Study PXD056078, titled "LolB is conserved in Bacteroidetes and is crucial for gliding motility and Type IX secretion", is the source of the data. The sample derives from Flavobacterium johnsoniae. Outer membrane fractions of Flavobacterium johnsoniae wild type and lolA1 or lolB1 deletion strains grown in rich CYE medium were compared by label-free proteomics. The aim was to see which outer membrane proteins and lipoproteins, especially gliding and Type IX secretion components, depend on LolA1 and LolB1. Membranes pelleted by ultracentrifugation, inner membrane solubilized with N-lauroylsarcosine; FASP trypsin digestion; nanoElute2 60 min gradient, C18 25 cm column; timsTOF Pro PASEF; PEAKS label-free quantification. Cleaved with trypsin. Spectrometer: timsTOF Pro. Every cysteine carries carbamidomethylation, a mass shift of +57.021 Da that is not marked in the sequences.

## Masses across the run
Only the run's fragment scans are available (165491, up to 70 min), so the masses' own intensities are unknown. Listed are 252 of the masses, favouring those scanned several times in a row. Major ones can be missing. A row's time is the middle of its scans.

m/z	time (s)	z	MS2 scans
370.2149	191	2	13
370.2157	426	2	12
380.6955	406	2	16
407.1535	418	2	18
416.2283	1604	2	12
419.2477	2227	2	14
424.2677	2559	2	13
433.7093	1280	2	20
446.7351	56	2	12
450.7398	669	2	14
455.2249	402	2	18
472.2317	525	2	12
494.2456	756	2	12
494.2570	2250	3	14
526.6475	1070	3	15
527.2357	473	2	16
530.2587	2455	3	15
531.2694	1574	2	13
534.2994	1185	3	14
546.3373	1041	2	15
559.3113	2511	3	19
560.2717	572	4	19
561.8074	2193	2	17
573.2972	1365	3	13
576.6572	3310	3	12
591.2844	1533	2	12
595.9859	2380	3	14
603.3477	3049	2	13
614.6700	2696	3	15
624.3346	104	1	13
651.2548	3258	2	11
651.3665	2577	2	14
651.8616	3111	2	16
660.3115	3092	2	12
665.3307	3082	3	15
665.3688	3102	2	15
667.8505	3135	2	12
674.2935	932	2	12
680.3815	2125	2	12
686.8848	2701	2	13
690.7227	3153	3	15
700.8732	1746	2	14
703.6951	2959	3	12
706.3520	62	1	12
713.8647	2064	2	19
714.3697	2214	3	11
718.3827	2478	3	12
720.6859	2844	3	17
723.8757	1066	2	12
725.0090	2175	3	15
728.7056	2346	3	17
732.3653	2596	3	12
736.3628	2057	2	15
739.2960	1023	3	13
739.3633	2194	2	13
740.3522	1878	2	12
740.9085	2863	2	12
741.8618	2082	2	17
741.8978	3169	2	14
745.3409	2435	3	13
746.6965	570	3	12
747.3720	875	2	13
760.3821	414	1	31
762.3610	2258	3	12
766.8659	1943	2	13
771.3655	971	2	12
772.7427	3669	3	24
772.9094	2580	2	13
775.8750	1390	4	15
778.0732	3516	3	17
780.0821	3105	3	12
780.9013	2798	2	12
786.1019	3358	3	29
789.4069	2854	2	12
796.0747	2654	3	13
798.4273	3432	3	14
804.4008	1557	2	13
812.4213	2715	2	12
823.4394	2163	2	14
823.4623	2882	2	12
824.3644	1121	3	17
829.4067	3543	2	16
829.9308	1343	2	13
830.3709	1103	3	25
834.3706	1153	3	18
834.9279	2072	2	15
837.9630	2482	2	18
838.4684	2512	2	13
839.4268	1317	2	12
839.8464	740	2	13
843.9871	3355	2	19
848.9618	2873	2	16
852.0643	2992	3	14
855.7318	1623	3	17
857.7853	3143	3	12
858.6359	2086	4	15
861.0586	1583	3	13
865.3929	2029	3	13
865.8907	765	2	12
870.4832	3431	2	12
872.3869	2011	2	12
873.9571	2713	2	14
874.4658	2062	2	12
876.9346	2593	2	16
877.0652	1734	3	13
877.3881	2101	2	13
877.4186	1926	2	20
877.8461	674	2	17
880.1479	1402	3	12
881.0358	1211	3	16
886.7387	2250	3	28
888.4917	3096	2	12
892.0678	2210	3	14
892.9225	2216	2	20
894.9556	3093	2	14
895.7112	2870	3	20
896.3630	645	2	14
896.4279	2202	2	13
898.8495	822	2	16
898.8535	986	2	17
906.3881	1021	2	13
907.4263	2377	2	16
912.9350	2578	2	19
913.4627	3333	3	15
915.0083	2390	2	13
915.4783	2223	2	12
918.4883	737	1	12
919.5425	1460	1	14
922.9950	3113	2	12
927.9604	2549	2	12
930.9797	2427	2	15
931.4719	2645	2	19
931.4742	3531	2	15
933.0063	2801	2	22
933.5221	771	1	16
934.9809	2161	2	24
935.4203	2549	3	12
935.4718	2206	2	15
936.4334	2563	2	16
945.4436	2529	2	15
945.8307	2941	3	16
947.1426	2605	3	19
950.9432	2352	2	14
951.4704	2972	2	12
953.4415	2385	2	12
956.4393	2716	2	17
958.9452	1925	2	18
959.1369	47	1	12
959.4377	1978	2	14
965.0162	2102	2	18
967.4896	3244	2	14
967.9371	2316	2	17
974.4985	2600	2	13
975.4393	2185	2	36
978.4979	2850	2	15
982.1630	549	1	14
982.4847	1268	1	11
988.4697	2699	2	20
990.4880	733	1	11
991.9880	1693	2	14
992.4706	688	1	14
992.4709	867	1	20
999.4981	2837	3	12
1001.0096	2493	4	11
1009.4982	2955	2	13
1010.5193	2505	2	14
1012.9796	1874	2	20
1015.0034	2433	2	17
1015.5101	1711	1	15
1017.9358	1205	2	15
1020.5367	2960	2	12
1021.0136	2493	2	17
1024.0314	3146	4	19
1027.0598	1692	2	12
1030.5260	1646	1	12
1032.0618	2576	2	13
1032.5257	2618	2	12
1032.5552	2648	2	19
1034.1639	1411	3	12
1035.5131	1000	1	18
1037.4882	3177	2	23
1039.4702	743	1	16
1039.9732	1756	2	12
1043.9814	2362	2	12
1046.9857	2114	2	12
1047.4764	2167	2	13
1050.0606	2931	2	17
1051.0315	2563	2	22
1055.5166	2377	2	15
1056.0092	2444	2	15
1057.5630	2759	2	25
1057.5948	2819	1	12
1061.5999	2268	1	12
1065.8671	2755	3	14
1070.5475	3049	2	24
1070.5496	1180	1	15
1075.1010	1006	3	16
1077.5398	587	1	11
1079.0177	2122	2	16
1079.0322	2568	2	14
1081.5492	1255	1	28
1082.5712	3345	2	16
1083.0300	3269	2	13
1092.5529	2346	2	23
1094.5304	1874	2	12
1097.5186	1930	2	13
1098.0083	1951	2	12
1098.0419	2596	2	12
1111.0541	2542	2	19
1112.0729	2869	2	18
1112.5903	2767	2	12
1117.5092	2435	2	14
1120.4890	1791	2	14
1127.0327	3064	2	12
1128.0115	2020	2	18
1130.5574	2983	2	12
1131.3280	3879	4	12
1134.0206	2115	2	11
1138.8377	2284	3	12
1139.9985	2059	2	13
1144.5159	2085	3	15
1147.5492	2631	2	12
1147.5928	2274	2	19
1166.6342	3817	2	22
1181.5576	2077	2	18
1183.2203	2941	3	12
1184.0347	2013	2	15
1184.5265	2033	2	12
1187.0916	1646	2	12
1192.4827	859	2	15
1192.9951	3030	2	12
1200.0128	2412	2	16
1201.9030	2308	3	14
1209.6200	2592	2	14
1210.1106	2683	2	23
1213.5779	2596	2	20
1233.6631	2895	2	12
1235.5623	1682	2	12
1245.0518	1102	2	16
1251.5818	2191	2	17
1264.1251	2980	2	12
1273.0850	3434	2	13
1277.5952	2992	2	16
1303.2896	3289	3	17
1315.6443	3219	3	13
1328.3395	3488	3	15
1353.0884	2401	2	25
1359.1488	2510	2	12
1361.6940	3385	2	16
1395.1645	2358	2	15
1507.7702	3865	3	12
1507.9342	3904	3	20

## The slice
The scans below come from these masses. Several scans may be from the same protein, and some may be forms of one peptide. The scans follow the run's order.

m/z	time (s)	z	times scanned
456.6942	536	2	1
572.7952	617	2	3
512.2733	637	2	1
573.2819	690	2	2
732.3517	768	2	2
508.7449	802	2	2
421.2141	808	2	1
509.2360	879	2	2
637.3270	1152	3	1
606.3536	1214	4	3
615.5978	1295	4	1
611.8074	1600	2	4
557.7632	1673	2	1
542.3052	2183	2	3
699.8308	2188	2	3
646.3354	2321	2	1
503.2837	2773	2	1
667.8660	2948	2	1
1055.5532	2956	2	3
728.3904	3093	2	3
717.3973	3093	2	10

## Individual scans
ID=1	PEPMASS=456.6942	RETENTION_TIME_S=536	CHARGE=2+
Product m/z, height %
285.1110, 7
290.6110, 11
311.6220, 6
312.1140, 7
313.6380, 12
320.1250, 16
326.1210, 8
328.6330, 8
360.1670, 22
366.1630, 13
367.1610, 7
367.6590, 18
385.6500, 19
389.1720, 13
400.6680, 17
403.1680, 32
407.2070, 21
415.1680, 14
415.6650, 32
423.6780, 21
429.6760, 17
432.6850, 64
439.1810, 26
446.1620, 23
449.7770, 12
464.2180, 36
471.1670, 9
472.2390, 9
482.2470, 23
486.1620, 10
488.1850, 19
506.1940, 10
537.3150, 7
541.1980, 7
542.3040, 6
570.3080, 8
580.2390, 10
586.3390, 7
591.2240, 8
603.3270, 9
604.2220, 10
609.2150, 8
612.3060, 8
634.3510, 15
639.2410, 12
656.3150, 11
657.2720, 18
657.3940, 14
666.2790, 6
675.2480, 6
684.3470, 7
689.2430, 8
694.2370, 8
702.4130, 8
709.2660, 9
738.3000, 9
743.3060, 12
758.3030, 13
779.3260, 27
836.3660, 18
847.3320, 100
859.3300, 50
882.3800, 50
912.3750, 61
Interpreted peaks: nothing assigned
Peptide: unassigned

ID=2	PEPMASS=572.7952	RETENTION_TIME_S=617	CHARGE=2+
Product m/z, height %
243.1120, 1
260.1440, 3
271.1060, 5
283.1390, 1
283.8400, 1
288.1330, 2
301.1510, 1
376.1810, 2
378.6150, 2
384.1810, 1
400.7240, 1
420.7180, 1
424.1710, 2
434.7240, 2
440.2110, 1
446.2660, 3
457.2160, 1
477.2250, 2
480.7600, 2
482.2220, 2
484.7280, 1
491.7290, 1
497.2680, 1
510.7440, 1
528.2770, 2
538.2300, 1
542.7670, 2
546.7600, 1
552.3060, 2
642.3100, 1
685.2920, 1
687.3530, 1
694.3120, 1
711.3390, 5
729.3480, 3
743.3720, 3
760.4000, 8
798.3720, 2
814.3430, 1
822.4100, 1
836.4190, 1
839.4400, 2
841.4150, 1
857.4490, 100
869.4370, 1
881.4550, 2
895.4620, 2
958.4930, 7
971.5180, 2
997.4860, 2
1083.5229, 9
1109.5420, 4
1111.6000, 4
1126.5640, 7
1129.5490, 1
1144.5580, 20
Interpreted peaks: y8 at 857.4490, y7 at 760.4000, y9 at 958.4930, a2 at 260.1440, y7-17 at 743.3720, y4 at 446.2660, y8-18 at 839.4400, b2 at 288.1330, y8-17^2+ at 420.7180
Peptide: WTPGEQNGKK
Certainty: 90%

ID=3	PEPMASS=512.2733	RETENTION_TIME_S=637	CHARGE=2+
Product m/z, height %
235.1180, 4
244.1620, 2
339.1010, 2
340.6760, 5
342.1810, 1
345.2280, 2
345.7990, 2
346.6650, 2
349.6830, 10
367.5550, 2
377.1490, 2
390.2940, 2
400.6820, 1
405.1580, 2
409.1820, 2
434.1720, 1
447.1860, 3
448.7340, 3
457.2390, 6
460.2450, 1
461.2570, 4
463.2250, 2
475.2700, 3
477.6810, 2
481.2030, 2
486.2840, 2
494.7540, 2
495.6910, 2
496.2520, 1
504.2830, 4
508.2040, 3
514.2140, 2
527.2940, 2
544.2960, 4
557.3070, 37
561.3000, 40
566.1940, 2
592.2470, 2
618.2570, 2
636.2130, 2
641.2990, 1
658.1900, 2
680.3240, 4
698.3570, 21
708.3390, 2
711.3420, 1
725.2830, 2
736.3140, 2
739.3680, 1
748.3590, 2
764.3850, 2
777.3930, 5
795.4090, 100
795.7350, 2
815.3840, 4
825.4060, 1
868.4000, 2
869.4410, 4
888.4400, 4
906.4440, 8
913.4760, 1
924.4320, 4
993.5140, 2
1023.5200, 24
Interpreted peaks: y7 at 795.4090, y5 at 561.3000, p at 1023.5200, y6 at 698.3570, y6^2+ at 349.6830, y8-18 at 906.4440, y4-17 at 457.2390, y6-18^2+ at 340.6760, y7-18 at 777.3930, PH internal at 235.1180, b7 at 736.3140, y3 at 345.2280, b4 at 463.2250
Peptide: VEPHSEGLR
Certainty: 90%

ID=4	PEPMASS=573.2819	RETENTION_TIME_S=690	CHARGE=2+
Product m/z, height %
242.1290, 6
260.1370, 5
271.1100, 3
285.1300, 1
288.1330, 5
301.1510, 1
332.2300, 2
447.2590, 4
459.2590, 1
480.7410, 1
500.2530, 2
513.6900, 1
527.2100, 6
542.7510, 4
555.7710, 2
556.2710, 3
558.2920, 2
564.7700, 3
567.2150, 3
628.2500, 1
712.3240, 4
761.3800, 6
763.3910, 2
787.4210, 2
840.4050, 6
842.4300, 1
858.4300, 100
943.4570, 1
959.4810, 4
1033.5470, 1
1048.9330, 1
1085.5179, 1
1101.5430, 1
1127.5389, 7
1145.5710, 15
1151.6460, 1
Compared with scan 2, this peptide measures about 0.97 Da heavier. Recurring here: that scan's b2. Shifted by that mass: scan 2's y7 to 761.3800, y8 to 858.4300, y9 to 959.4810.
Interpreted peaks: y8 at 858.4300, y7 at 761.3800, PGEQN[+0.9840] internal at 527.2100, b2 at 288.1330, a2 at 260.1370, y4 at 447.2590, y9 at 959.4810, p-17^2+ at 564.7700, y3 at 332.2300, y5-17 at 558.2920, N[+0.9840]GK internal at 301.1510
Peptide: WTPGEQN[+0.9840]GKK
Certainty: 98%

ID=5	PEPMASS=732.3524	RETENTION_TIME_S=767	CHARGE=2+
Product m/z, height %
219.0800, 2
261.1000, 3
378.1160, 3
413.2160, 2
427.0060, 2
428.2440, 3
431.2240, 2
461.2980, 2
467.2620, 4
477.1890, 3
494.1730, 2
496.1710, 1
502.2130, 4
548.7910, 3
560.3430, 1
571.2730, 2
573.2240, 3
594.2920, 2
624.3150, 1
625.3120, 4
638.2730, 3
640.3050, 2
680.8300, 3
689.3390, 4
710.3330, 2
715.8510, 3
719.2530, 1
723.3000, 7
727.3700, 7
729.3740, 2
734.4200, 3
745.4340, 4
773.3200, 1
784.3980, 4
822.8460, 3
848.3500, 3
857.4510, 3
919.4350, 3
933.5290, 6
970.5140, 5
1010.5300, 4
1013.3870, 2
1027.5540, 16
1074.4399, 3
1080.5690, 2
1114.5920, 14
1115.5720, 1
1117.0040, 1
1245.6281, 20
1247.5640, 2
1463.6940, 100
Interpreted peaks: p at 1463.6940, y12 at 1245.6281, y10 at 1027.5540, y11 at 1114.5920, y9 at 970.5140, y10-17 at 1010.5300, y7 at 745.4340, y11-18^2+ at 548.7910, y8-18^2+ at 428.2440, b6-18 at 573.2240, b11-18 at 1074.4399, b2 at 219.0800, NTSK internal at 431.2240, b5 at 494.1730, y5 at 560.3430
Peptide: SMMSGPQANTSKPK
Certainty: 90%

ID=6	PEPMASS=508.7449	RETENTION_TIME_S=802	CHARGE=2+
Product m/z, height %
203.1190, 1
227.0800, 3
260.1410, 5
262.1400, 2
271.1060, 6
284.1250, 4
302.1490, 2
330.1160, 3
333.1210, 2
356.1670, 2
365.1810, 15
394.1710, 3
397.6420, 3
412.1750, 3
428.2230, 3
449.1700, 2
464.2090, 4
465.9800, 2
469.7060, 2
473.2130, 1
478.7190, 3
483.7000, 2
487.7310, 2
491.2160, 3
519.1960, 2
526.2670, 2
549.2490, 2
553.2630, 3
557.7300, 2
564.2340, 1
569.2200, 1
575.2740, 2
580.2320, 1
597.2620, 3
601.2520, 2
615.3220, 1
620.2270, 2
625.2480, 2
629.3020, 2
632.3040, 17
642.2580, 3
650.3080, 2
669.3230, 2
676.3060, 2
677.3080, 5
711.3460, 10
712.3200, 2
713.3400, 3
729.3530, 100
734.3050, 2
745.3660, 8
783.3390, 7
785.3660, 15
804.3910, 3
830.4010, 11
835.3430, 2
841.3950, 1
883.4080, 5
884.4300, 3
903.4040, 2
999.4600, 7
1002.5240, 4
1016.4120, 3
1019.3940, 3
Relative to scan 2, this peptide measures about 128.10 Da lighter. Shifted by that mass: scan 2's y7 to 632.3040 (y6 here), y8 to 729.3530 (y7 here), y9 to 830.4010 (y8 here).
Interpreted peaks: y7 at 729.3530, y6 at 632.3040, y7^2+ at 365.1810, y8 at 830.4010, y7-18 at 711.3460, a2 at 260.1410, PGE internal at 284.1250, y4-18 at 428.2230, y5 at 575.2740, y7-17 at 712.3200
Peptide: WTPGEQNGK
Certainty: 99%

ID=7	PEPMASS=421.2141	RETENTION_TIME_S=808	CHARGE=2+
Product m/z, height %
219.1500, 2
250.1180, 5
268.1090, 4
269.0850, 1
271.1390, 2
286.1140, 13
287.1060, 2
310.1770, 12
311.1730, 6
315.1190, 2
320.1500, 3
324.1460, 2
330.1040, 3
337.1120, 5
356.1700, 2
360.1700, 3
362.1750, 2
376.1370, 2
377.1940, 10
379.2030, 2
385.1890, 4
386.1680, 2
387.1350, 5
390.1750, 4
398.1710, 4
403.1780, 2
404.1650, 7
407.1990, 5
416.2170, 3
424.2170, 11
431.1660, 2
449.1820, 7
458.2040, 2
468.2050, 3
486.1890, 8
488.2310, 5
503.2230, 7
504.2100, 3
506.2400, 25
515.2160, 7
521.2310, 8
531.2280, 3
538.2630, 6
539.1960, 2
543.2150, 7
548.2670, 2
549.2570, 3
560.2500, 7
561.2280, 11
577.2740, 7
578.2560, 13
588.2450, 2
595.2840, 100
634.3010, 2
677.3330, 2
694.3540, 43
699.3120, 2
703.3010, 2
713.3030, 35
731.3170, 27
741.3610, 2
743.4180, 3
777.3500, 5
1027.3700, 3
Interpreted peaks: y5 at 595.2840, y6 at 694.3540, GNN internal at 286.1140, y5-17 at 578.2560, y2 at 310.1770, y3 at 424.2170, y4-17 at 521.2310, GNNY internal at 449.1820, y4 at 538.2630, y6-17 at 677.3330, VGN internal at 271.1390, a2 at 219.1500
Peptide: FVGNNYK
Certainty: 99%

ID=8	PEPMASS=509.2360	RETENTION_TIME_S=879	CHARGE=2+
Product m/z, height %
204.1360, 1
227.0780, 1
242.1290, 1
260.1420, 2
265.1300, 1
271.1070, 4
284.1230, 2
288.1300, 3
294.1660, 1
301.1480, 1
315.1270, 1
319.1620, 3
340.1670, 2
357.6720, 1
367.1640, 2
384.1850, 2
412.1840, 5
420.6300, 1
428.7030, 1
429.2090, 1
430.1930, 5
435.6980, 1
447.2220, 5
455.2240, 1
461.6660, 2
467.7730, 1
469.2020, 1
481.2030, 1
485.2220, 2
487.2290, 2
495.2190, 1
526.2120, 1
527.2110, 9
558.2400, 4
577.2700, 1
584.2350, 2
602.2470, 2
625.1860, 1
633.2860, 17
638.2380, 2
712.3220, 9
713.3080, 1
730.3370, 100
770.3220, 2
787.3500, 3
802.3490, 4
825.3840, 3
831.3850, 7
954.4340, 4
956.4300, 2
Compared with scan 6, this peptide measures about 0.98 Da heavier. Shifted by that mass: scan 6's y6 to 633.2860, y7 to 730.3370, y8 to 831.3850.
Interpreted peaks: y7 at 730.3370, y6 at 633.2860, y7-18 at 712.3220, PGEQN[+0.9840] internal at 527.2110, y8 at 831.3850, PGEQ internal at 412.1840, y4 at 447.2220, y4-17 at 430.1930, y3 at 319.1620, a2 at 260.1420, PGEQN[+0.9840]G internal at 584.2350, PGE internal at 284.1230, y7-17 at 713.3080, y4-18 at 429.2090, y2 at 204.1360
Peptide: WTPGEQN[+0.9840]GK
Certainty: 98%

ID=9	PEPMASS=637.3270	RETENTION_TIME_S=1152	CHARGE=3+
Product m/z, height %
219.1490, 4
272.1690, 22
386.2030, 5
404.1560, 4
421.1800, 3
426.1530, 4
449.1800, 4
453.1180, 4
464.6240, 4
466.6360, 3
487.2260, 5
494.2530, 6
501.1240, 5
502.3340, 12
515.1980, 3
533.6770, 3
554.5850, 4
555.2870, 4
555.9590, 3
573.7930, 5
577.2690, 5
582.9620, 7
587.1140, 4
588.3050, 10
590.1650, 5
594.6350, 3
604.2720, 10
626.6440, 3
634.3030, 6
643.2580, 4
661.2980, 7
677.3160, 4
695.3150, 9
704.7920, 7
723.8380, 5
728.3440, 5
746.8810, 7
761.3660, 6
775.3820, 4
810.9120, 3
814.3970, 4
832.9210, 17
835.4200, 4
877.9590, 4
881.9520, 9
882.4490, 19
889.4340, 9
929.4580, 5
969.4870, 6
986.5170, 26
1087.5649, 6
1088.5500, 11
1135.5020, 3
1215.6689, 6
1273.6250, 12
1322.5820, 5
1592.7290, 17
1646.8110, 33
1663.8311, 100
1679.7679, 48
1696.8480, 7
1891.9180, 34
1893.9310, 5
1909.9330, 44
Interpreted peaks: y15 at 1663.8311, y15-17 at 1646.8110, y9 at 986.5170, y5 at 502.3340, y16^3+ at 588.3050, y16^2+ at 881.9520, b6 at 695.3150, y13^2+ at 746.8810, y9-17 at 969.4870, y11 at 1215.6689, y10 at 1087.5649, a2 at 219.1490, GNNY internal at 449.1800
Peptide: FVGNNYKTPEEEGLKGK
Certainty: 99%

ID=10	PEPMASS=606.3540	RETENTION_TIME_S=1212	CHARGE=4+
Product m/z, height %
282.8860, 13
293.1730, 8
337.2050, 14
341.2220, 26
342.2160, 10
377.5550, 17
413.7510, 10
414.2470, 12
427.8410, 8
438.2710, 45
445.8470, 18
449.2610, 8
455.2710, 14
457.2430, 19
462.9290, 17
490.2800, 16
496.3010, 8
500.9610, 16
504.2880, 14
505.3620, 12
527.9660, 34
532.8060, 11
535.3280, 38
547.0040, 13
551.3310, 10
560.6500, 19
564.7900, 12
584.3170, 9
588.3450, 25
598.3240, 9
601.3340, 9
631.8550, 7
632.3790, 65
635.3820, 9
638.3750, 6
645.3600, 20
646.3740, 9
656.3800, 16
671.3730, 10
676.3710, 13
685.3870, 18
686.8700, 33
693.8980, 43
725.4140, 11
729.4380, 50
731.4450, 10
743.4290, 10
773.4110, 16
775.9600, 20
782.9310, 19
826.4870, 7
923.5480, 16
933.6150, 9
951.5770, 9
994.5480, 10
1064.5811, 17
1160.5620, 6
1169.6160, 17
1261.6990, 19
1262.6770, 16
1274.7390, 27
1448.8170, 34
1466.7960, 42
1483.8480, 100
Interpreted peaks: y6 at 632.3790, y7 at 729.4380, y4 at 438.2710, y5 at 535.3280, y3 at 341.2220, y9 at 923.5480, y12 at 1262.6770, y8^2+ at 413.7510, y8 at 826.4870, y12^2+ at 631.8550
Peptide: LPPKPKEEIKPNQPPPPPPPPK
Certainty: 90%

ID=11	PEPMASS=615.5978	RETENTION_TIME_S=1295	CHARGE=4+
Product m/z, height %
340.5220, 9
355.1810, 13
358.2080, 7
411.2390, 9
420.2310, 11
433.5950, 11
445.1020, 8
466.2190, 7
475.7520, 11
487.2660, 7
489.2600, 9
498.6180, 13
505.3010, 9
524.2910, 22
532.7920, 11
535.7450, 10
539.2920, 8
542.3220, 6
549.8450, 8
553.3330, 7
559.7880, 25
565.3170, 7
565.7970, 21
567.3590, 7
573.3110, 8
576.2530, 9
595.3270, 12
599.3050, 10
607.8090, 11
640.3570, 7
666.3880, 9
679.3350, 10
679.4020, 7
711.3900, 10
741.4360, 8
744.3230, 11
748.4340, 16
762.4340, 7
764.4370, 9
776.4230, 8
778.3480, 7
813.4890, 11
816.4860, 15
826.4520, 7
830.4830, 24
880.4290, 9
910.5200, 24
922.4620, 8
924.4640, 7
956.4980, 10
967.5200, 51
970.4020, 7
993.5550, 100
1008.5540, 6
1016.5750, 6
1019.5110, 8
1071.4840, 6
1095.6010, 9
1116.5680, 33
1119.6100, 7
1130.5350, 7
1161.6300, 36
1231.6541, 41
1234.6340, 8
Interpreted peaks: b8 at 967.5200, b10 at 1161.6300, y8 at 910.5200, y7 at 813.4890, b7^2+ at 420.2310, y12^3+ at 433.5950, b8-17^2+ at 475.7520, b9^2+ at 532.7920, y4 at 489.2600
Peptide: KEEIKPNQPPPPPPPPKVDQVK
Certainty: 90%

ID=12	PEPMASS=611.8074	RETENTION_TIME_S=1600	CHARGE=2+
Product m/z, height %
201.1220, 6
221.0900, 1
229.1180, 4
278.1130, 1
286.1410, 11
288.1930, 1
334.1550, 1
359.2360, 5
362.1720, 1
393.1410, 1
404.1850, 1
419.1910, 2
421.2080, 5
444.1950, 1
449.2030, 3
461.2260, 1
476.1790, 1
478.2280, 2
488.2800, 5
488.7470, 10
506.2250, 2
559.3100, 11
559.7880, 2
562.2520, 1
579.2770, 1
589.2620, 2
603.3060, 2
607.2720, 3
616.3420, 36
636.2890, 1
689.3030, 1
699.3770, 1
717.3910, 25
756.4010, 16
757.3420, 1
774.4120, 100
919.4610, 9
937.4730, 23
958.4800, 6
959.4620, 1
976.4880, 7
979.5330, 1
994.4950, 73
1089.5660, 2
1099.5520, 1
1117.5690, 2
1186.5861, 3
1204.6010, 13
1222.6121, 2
Interpreted peaks: y8 at 774.4120, y10 at 994.4950, y6 at 616.3420, y7 at 717.3910, y9 at 937.4730, y8-18 at 756.4010, b3 at 286.1410, y10-18^2+ at 488.7470, y9-18 at 919.4610, y10-18 at 976.4880, a2 at 201.1220, y4 at 488.2800, y3 at 359.2360, a4 at 421.2080, b2 at 229.1180, b4 at 449.2030, b6 at 607.2720, b6-18 at 589.2620, p at 1222.6121, a5 at 478.2280, y11-18 at 1089.5660, b5 at 506.2250, a6 at 579.2770, y7-18 at 699.3770, GYG internal at 278.1130, GY internal at 221.0900
Peptide: DIGYGTGAEAIR
Certainty: 99%

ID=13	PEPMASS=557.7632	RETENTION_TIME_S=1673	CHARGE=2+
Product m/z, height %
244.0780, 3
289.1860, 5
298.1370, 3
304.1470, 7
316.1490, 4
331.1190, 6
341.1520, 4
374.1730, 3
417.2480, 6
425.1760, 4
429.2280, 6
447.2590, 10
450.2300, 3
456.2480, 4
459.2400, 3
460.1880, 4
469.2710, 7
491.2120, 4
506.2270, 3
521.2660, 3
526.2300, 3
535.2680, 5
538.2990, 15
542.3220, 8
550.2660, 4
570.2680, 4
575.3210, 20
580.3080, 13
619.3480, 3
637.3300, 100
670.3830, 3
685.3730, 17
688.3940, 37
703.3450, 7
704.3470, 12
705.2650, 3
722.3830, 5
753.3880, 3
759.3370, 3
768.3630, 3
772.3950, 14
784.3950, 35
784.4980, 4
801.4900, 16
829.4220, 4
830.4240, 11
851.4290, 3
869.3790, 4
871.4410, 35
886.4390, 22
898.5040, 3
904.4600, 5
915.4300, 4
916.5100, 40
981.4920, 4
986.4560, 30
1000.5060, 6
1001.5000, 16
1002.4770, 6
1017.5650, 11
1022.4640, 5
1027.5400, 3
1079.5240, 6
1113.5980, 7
Interpreted peaks: y5 at 637.3300, y6 at 784.3950, y7 at 871.4410, y8 at 986.4560, y4 at 580.3080, y3 at 417.2480, b4 at 331.1190, b5-18 at 460.1880
Peptide: GADSFGYIER
Certainty: 99%
Likely co-fragmented peptide: GGDGGSFYSLR (2+), giving y4 at 538.2990, y6 at 772.3950, y7 at 829.4220, y8 at 886.4390

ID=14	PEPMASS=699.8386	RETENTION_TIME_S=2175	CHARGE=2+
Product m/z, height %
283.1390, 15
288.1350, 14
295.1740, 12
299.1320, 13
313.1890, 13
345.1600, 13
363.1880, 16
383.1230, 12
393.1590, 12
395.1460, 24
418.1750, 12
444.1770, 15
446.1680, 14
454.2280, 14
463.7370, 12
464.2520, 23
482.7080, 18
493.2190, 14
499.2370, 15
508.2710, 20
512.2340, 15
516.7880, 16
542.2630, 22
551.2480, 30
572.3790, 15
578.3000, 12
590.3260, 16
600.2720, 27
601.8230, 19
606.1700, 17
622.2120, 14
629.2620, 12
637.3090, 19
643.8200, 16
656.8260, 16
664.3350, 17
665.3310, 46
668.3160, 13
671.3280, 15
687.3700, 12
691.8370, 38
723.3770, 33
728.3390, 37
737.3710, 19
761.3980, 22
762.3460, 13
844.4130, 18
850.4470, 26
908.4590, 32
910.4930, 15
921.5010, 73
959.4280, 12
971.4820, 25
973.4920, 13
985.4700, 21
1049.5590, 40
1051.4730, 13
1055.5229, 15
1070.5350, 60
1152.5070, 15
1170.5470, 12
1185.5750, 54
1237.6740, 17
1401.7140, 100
Interpreted peaks: nothing assigned
Peptide: not identified

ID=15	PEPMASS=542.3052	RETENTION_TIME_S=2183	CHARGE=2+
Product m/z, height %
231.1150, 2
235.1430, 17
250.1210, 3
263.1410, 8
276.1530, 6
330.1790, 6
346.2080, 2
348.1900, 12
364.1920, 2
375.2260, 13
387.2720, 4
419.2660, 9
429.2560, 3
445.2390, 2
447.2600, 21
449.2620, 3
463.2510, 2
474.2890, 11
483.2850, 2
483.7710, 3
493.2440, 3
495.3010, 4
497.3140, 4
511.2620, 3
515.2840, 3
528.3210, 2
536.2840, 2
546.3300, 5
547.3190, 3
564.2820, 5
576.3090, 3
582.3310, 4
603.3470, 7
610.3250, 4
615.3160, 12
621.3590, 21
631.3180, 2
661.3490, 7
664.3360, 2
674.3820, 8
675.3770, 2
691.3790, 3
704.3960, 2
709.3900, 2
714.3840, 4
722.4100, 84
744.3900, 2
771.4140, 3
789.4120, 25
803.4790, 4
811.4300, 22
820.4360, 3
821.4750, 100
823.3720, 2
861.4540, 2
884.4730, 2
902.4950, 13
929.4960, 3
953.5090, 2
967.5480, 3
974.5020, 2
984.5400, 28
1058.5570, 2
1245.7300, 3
Interpreted peaks: y7 at 821.4750, y6 at 722.4100, y8 at 984.5400, y5 at 621.3590, VTFV internal at 447.2600, a2 at 235.1430, y3 at 375.2260, VTF internal at 348.1900, y4 at 474.2890, b2 at 263.1410, y5-18 at 603.3470, y2 at 276.1530, VTF-18 internal at 330.1790, y7-18 at 803.4790, a5 at 582.3310, b5 at 610.3250, y8-18^2+ at 483.7710, b6-18 at 691.3790, b6 at 709.3900, b4 at 463.2510, b4-18 at 445.2390, y6-18 at 704.3960
Peptide: VYVTFVVEK
Certainty: 99%

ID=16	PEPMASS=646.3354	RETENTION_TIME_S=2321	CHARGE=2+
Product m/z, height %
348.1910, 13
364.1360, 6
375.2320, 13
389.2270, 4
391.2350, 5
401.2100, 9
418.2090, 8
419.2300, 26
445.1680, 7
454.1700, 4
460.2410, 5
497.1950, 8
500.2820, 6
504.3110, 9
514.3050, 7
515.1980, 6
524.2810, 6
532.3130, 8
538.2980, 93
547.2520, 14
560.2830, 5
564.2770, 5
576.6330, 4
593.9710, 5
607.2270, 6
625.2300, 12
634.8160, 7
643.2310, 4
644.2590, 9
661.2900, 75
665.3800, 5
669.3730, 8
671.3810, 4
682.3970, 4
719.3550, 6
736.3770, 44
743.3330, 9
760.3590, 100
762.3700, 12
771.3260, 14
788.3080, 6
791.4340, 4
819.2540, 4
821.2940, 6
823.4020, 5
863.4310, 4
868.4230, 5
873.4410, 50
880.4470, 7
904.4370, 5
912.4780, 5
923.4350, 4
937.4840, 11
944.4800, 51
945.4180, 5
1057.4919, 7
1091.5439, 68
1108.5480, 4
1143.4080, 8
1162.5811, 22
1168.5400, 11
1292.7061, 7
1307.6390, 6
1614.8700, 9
Interpreted peaks: y6 at 760.3590, y5 at 661.2900, y9 at 1091.5439, y8 at 944.4800, y7 at 873.4410, b4 at 419.2300, y4 at 547.2520, b3 at 348.1910, y6-17 at 743.3330, y5-17 at 644.2590, y3 at 418.2090, b5 at 532.3130, b5-18 at 514.3050, a4 at 391.2350
Peptide: SIFAIVNEQDR
Certainty: 99%

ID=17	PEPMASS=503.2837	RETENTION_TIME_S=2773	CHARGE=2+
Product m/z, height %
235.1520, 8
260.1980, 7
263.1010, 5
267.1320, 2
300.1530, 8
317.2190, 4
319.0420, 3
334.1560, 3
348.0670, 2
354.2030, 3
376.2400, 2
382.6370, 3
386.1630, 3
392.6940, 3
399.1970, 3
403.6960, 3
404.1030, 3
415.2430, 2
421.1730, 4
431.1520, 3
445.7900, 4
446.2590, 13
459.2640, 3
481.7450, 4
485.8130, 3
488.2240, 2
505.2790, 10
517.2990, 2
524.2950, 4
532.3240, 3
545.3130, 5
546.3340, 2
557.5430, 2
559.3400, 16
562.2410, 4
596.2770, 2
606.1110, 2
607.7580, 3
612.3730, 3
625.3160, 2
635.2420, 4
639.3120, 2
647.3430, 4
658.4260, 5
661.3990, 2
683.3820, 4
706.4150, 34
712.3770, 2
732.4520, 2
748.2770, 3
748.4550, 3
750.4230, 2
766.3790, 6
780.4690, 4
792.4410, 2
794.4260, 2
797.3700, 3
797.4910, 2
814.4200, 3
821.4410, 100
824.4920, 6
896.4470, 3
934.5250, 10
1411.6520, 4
Interpreted peaks: y7 at 821.4410, y6 at 706.4150, y5 at 559.3400, y4 at 446.2590, y8 at 934.5250, b3 at 300.1530, y2 at 260.1980, DF internal at 263.1010, y3 at 317.2190
Peptide: ALDFLEGLK
Certainty: 99%

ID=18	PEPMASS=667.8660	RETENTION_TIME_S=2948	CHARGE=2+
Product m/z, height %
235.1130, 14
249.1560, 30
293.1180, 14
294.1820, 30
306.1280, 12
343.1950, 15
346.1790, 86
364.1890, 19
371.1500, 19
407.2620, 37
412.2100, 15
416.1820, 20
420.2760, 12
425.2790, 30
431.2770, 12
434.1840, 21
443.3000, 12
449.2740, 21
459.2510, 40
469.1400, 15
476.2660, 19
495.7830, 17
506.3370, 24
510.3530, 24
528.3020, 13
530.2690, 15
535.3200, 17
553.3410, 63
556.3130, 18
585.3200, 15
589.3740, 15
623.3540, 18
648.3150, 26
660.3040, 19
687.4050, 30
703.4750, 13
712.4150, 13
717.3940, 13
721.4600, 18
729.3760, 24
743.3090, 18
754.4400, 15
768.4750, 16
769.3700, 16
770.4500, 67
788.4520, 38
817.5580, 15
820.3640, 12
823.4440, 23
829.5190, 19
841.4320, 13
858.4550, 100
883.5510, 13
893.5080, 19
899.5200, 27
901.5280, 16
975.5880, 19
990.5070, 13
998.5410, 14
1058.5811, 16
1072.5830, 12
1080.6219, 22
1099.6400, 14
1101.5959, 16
Interpreted peaks: y8 at 858.4550, b3-18 at 346.1790, b7-18 at 770.4500, b7 at 788.4520, a2 at 249.1560, b6 at 687.4050, y6 at 648.3150, y4 at 434.1840, y4-18 at 416.1820, b3 at 364.1890, b5-18 at 556.3130, b8 at 901.5280, y10 at 1058.5811, TIQ internal at 343.1950, y8-17 at 841.4320, y3 at 306.1280
Peptide: LYSLPITIQSAE
Certainty: 99%

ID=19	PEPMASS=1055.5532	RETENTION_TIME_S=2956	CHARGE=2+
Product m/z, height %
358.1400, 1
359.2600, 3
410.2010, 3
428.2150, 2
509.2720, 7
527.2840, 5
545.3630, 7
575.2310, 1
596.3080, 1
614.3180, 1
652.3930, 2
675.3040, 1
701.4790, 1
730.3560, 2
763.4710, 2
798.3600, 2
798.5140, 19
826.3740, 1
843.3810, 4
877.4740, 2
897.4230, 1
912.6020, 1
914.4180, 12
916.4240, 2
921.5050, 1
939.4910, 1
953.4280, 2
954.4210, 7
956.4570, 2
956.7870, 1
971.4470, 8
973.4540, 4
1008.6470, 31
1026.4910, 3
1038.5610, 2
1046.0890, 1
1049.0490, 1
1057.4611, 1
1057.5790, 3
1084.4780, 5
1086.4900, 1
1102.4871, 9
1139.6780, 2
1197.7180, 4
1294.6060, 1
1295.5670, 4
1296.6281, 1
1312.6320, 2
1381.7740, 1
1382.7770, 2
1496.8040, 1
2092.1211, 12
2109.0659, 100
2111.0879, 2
Interpreted peaks: nothing assigned
Peptide: none found

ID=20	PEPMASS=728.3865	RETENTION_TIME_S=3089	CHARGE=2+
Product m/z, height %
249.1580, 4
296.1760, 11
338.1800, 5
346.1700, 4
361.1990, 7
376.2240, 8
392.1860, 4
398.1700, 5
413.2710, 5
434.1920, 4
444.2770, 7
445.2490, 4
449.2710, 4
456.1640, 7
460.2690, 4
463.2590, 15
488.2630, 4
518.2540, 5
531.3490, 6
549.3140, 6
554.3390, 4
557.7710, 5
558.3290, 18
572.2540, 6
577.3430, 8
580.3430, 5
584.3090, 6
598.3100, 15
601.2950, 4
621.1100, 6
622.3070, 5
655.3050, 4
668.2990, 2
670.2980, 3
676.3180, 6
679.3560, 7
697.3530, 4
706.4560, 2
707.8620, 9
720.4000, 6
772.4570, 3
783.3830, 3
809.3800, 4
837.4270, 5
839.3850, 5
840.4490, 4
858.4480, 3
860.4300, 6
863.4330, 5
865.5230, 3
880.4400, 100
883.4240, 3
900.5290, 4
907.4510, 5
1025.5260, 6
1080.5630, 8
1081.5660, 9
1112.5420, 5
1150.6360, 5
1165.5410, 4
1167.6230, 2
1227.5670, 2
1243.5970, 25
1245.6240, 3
Interpreted peaks: y8 at 880.4400, y11 at 1243.5970, b5-18 at 558.3290, b4 at 463.2590, y10 isotope at 1081.5660, b3 at 376.2240, y10 at 1080.5630, y4 at 456.1640, b4-18 at 445.2490, y6 at 670.2980, y7 at 783.3830
Peptide: VLYSLPITIQSAE, carrying a sodium ion in place of a proton (+21.982 Da) at an undetermined site
Certainty: 90%

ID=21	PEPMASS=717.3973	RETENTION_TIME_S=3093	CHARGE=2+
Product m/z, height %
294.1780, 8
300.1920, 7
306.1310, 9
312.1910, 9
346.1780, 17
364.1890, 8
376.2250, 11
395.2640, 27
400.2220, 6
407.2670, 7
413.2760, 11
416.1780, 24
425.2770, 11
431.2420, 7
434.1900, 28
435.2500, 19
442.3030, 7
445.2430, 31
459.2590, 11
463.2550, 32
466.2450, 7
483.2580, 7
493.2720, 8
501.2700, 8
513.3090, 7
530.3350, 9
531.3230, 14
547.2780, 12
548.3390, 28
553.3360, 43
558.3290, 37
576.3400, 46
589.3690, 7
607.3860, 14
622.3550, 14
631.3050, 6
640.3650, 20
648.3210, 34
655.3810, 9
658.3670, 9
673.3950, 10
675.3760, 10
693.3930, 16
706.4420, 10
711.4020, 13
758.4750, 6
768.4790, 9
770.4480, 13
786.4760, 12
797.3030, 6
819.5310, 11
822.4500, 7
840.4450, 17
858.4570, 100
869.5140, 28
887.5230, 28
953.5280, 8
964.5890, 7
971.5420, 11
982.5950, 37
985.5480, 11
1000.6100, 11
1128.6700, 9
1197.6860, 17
Compared with scan 20, this peptide measures about 21.98 Da lighter. Recurring here: that scan's b3 and b4. Shifted by that mass: that scan's y4 to 434.1900, y6 to 648.3210, y8 to 858.4570.
Interpreted peaks: y8 at 858.4570, b5 at 576.3400, PITIQ internal at 553.3360, b9-18 at 982.5950, b5-18 at 558.3290, y6 at 648.3210, b4 at 463.2550, b4-18 at 445.2430, b8 at 887.5230, b8-18 at 869.5140, y4 at 434.1900, y4-18 at 416.1780, PITIQS internal at 640.3650, y8-18 at 840.4450, LYS-18 internal at 346.1780, b11-18 at 1197.6860, b7 at 786.4760, y5 at 547.2780, LPIT internal at 425.2770, b9 at 1000.6100, b3 at 376.2250, y9 at 971.5420, b6 at 673.3950, b6-18 at 655.3810, b10 at 1128.6700, y3 at 306.1310, PIT internal at 312.1910, y9-18 at 953.5280, LYS internal at 364.1890, IQSA internal at 400.2220
Peptide: VLYSLPITIQSAE
Certainty: 99%

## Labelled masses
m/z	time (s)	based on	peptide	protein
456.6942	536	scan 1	no label	-
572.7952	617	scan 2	WTPGEQNGKK	Outer membrane transport energization protein TonB (A0A1M5T6L6)
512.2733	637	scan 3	VEPHSEGLR	Flavin-dependent oxidoreductase, luciferase family (Includes alkanesulfonate monooxygenase SsuD and methylene tetrahydromethanopterin reductase) (A0A1M5N213)
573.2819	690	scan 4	WTPGEQN[+0.9840]GKK	Outer membrane transport energization protein TonB (A0A1M5T6L6)
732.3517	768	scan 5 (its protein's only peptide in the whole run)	SMMSGPQANTSKPK	DUF4168 domain-containing protein (A0A1M5JGB3) (rests on one peptide)
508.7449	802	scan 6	WTPGEQNGK	Outer membrane transport energization protein TonB (A0A1M5T6L6)
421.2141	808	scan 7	FVGNNYK	Outer membrane transport energization protein TonB (A0A1M5T6L6)
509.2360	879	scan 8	WTPGEQN[+0.9840]GK	Outer membrane transport energization protein TonB (A0A1M5T6L6)
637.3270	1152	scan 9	FVGNNYKTPEEEGLKGK	Outer membrane transport energization protein TonB (A0A1M5T6L6)
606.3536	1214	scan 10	LPPKPKEEIKPNQPPPPPPPPK	Outer membrane transport energization protein TonB (A0A1M5T6L6)
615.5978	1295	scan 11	KEEIKPNQPPPPPPPPKVDQVK	Outer membrane transport energization protein TonB (A0A1M5T6L6)
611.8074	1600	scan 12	DIGYGTGAEAIR	Outer membrane transport energization protein TonB (A0A1M5T6L6)
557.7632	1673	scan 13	GADSFGYIER	Flavin-dependent oxidoreductase, luciferase family (Includes alkanesulfonate monooxygenase SsuD and methylene tetrahydromethanopterin reductase) (A0A1M5N213)
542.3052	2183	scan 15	VYVTFVVEK	Outer membrane transport energization protein TonB (A0A1M5T6L6)
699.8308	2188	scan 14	no label	-
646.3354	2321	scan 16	SIFAIVNEQDR	Flavin-dependent oxidoreductase, luciferase family (Includes alkanesulfonate monooxygenase SsuD and methylene tetrahydromethanopterin reductase) (A0A1M5N213)
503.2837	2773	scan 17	ALDFLEGLK	Flavin-dependent oxidoreductase, luciferase family (Includes alkanesulfonate monooxygenase SsuD and methylene tetrahydromethanopterin reductase) (A0A1M5N213)
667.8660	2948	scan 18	LYSLPITIQSAE	Outer membrane transport energization protein TonB (A0A1M5T6L6)
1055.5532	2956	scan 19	no label	-
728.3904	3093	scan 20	VLYSLPITIQSAE plus a sodium ion in place of a proton (+21.982 Da), site not determined	Outer membrane transport energization protein TonB (A0A1M5T6L6)
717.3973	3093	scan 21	VLYSLPITIQSAE	Outer membrane transport energization protein TonB (A0A1M5T6L6)

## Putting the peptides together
- Scans 2, 4, 6, 7, 8, 9, 10, 11, 12, 15, 18, 20 and 21: 10 peptides of Outer membrane transport energization protein TonB (SAMN05444388_11110, A0A1M5T6L6). These scans cover residues 78-104, 187-212, 224-235, 243-252 and 255-267 of its 267 residues.
- Scans 3, 13, 16 and 17: 4 peptides of Flavin-dependent oxidoreductase, luciferase family (Includes alkanesulfonate monooxygenase SsuD and methylene tetrahydromethanopterin reductase) (SAMN05444388_104390, A0A1M5N213). These scans cover residues 142-150, 172-180, 248-258 and 267-276 of its 340 residues.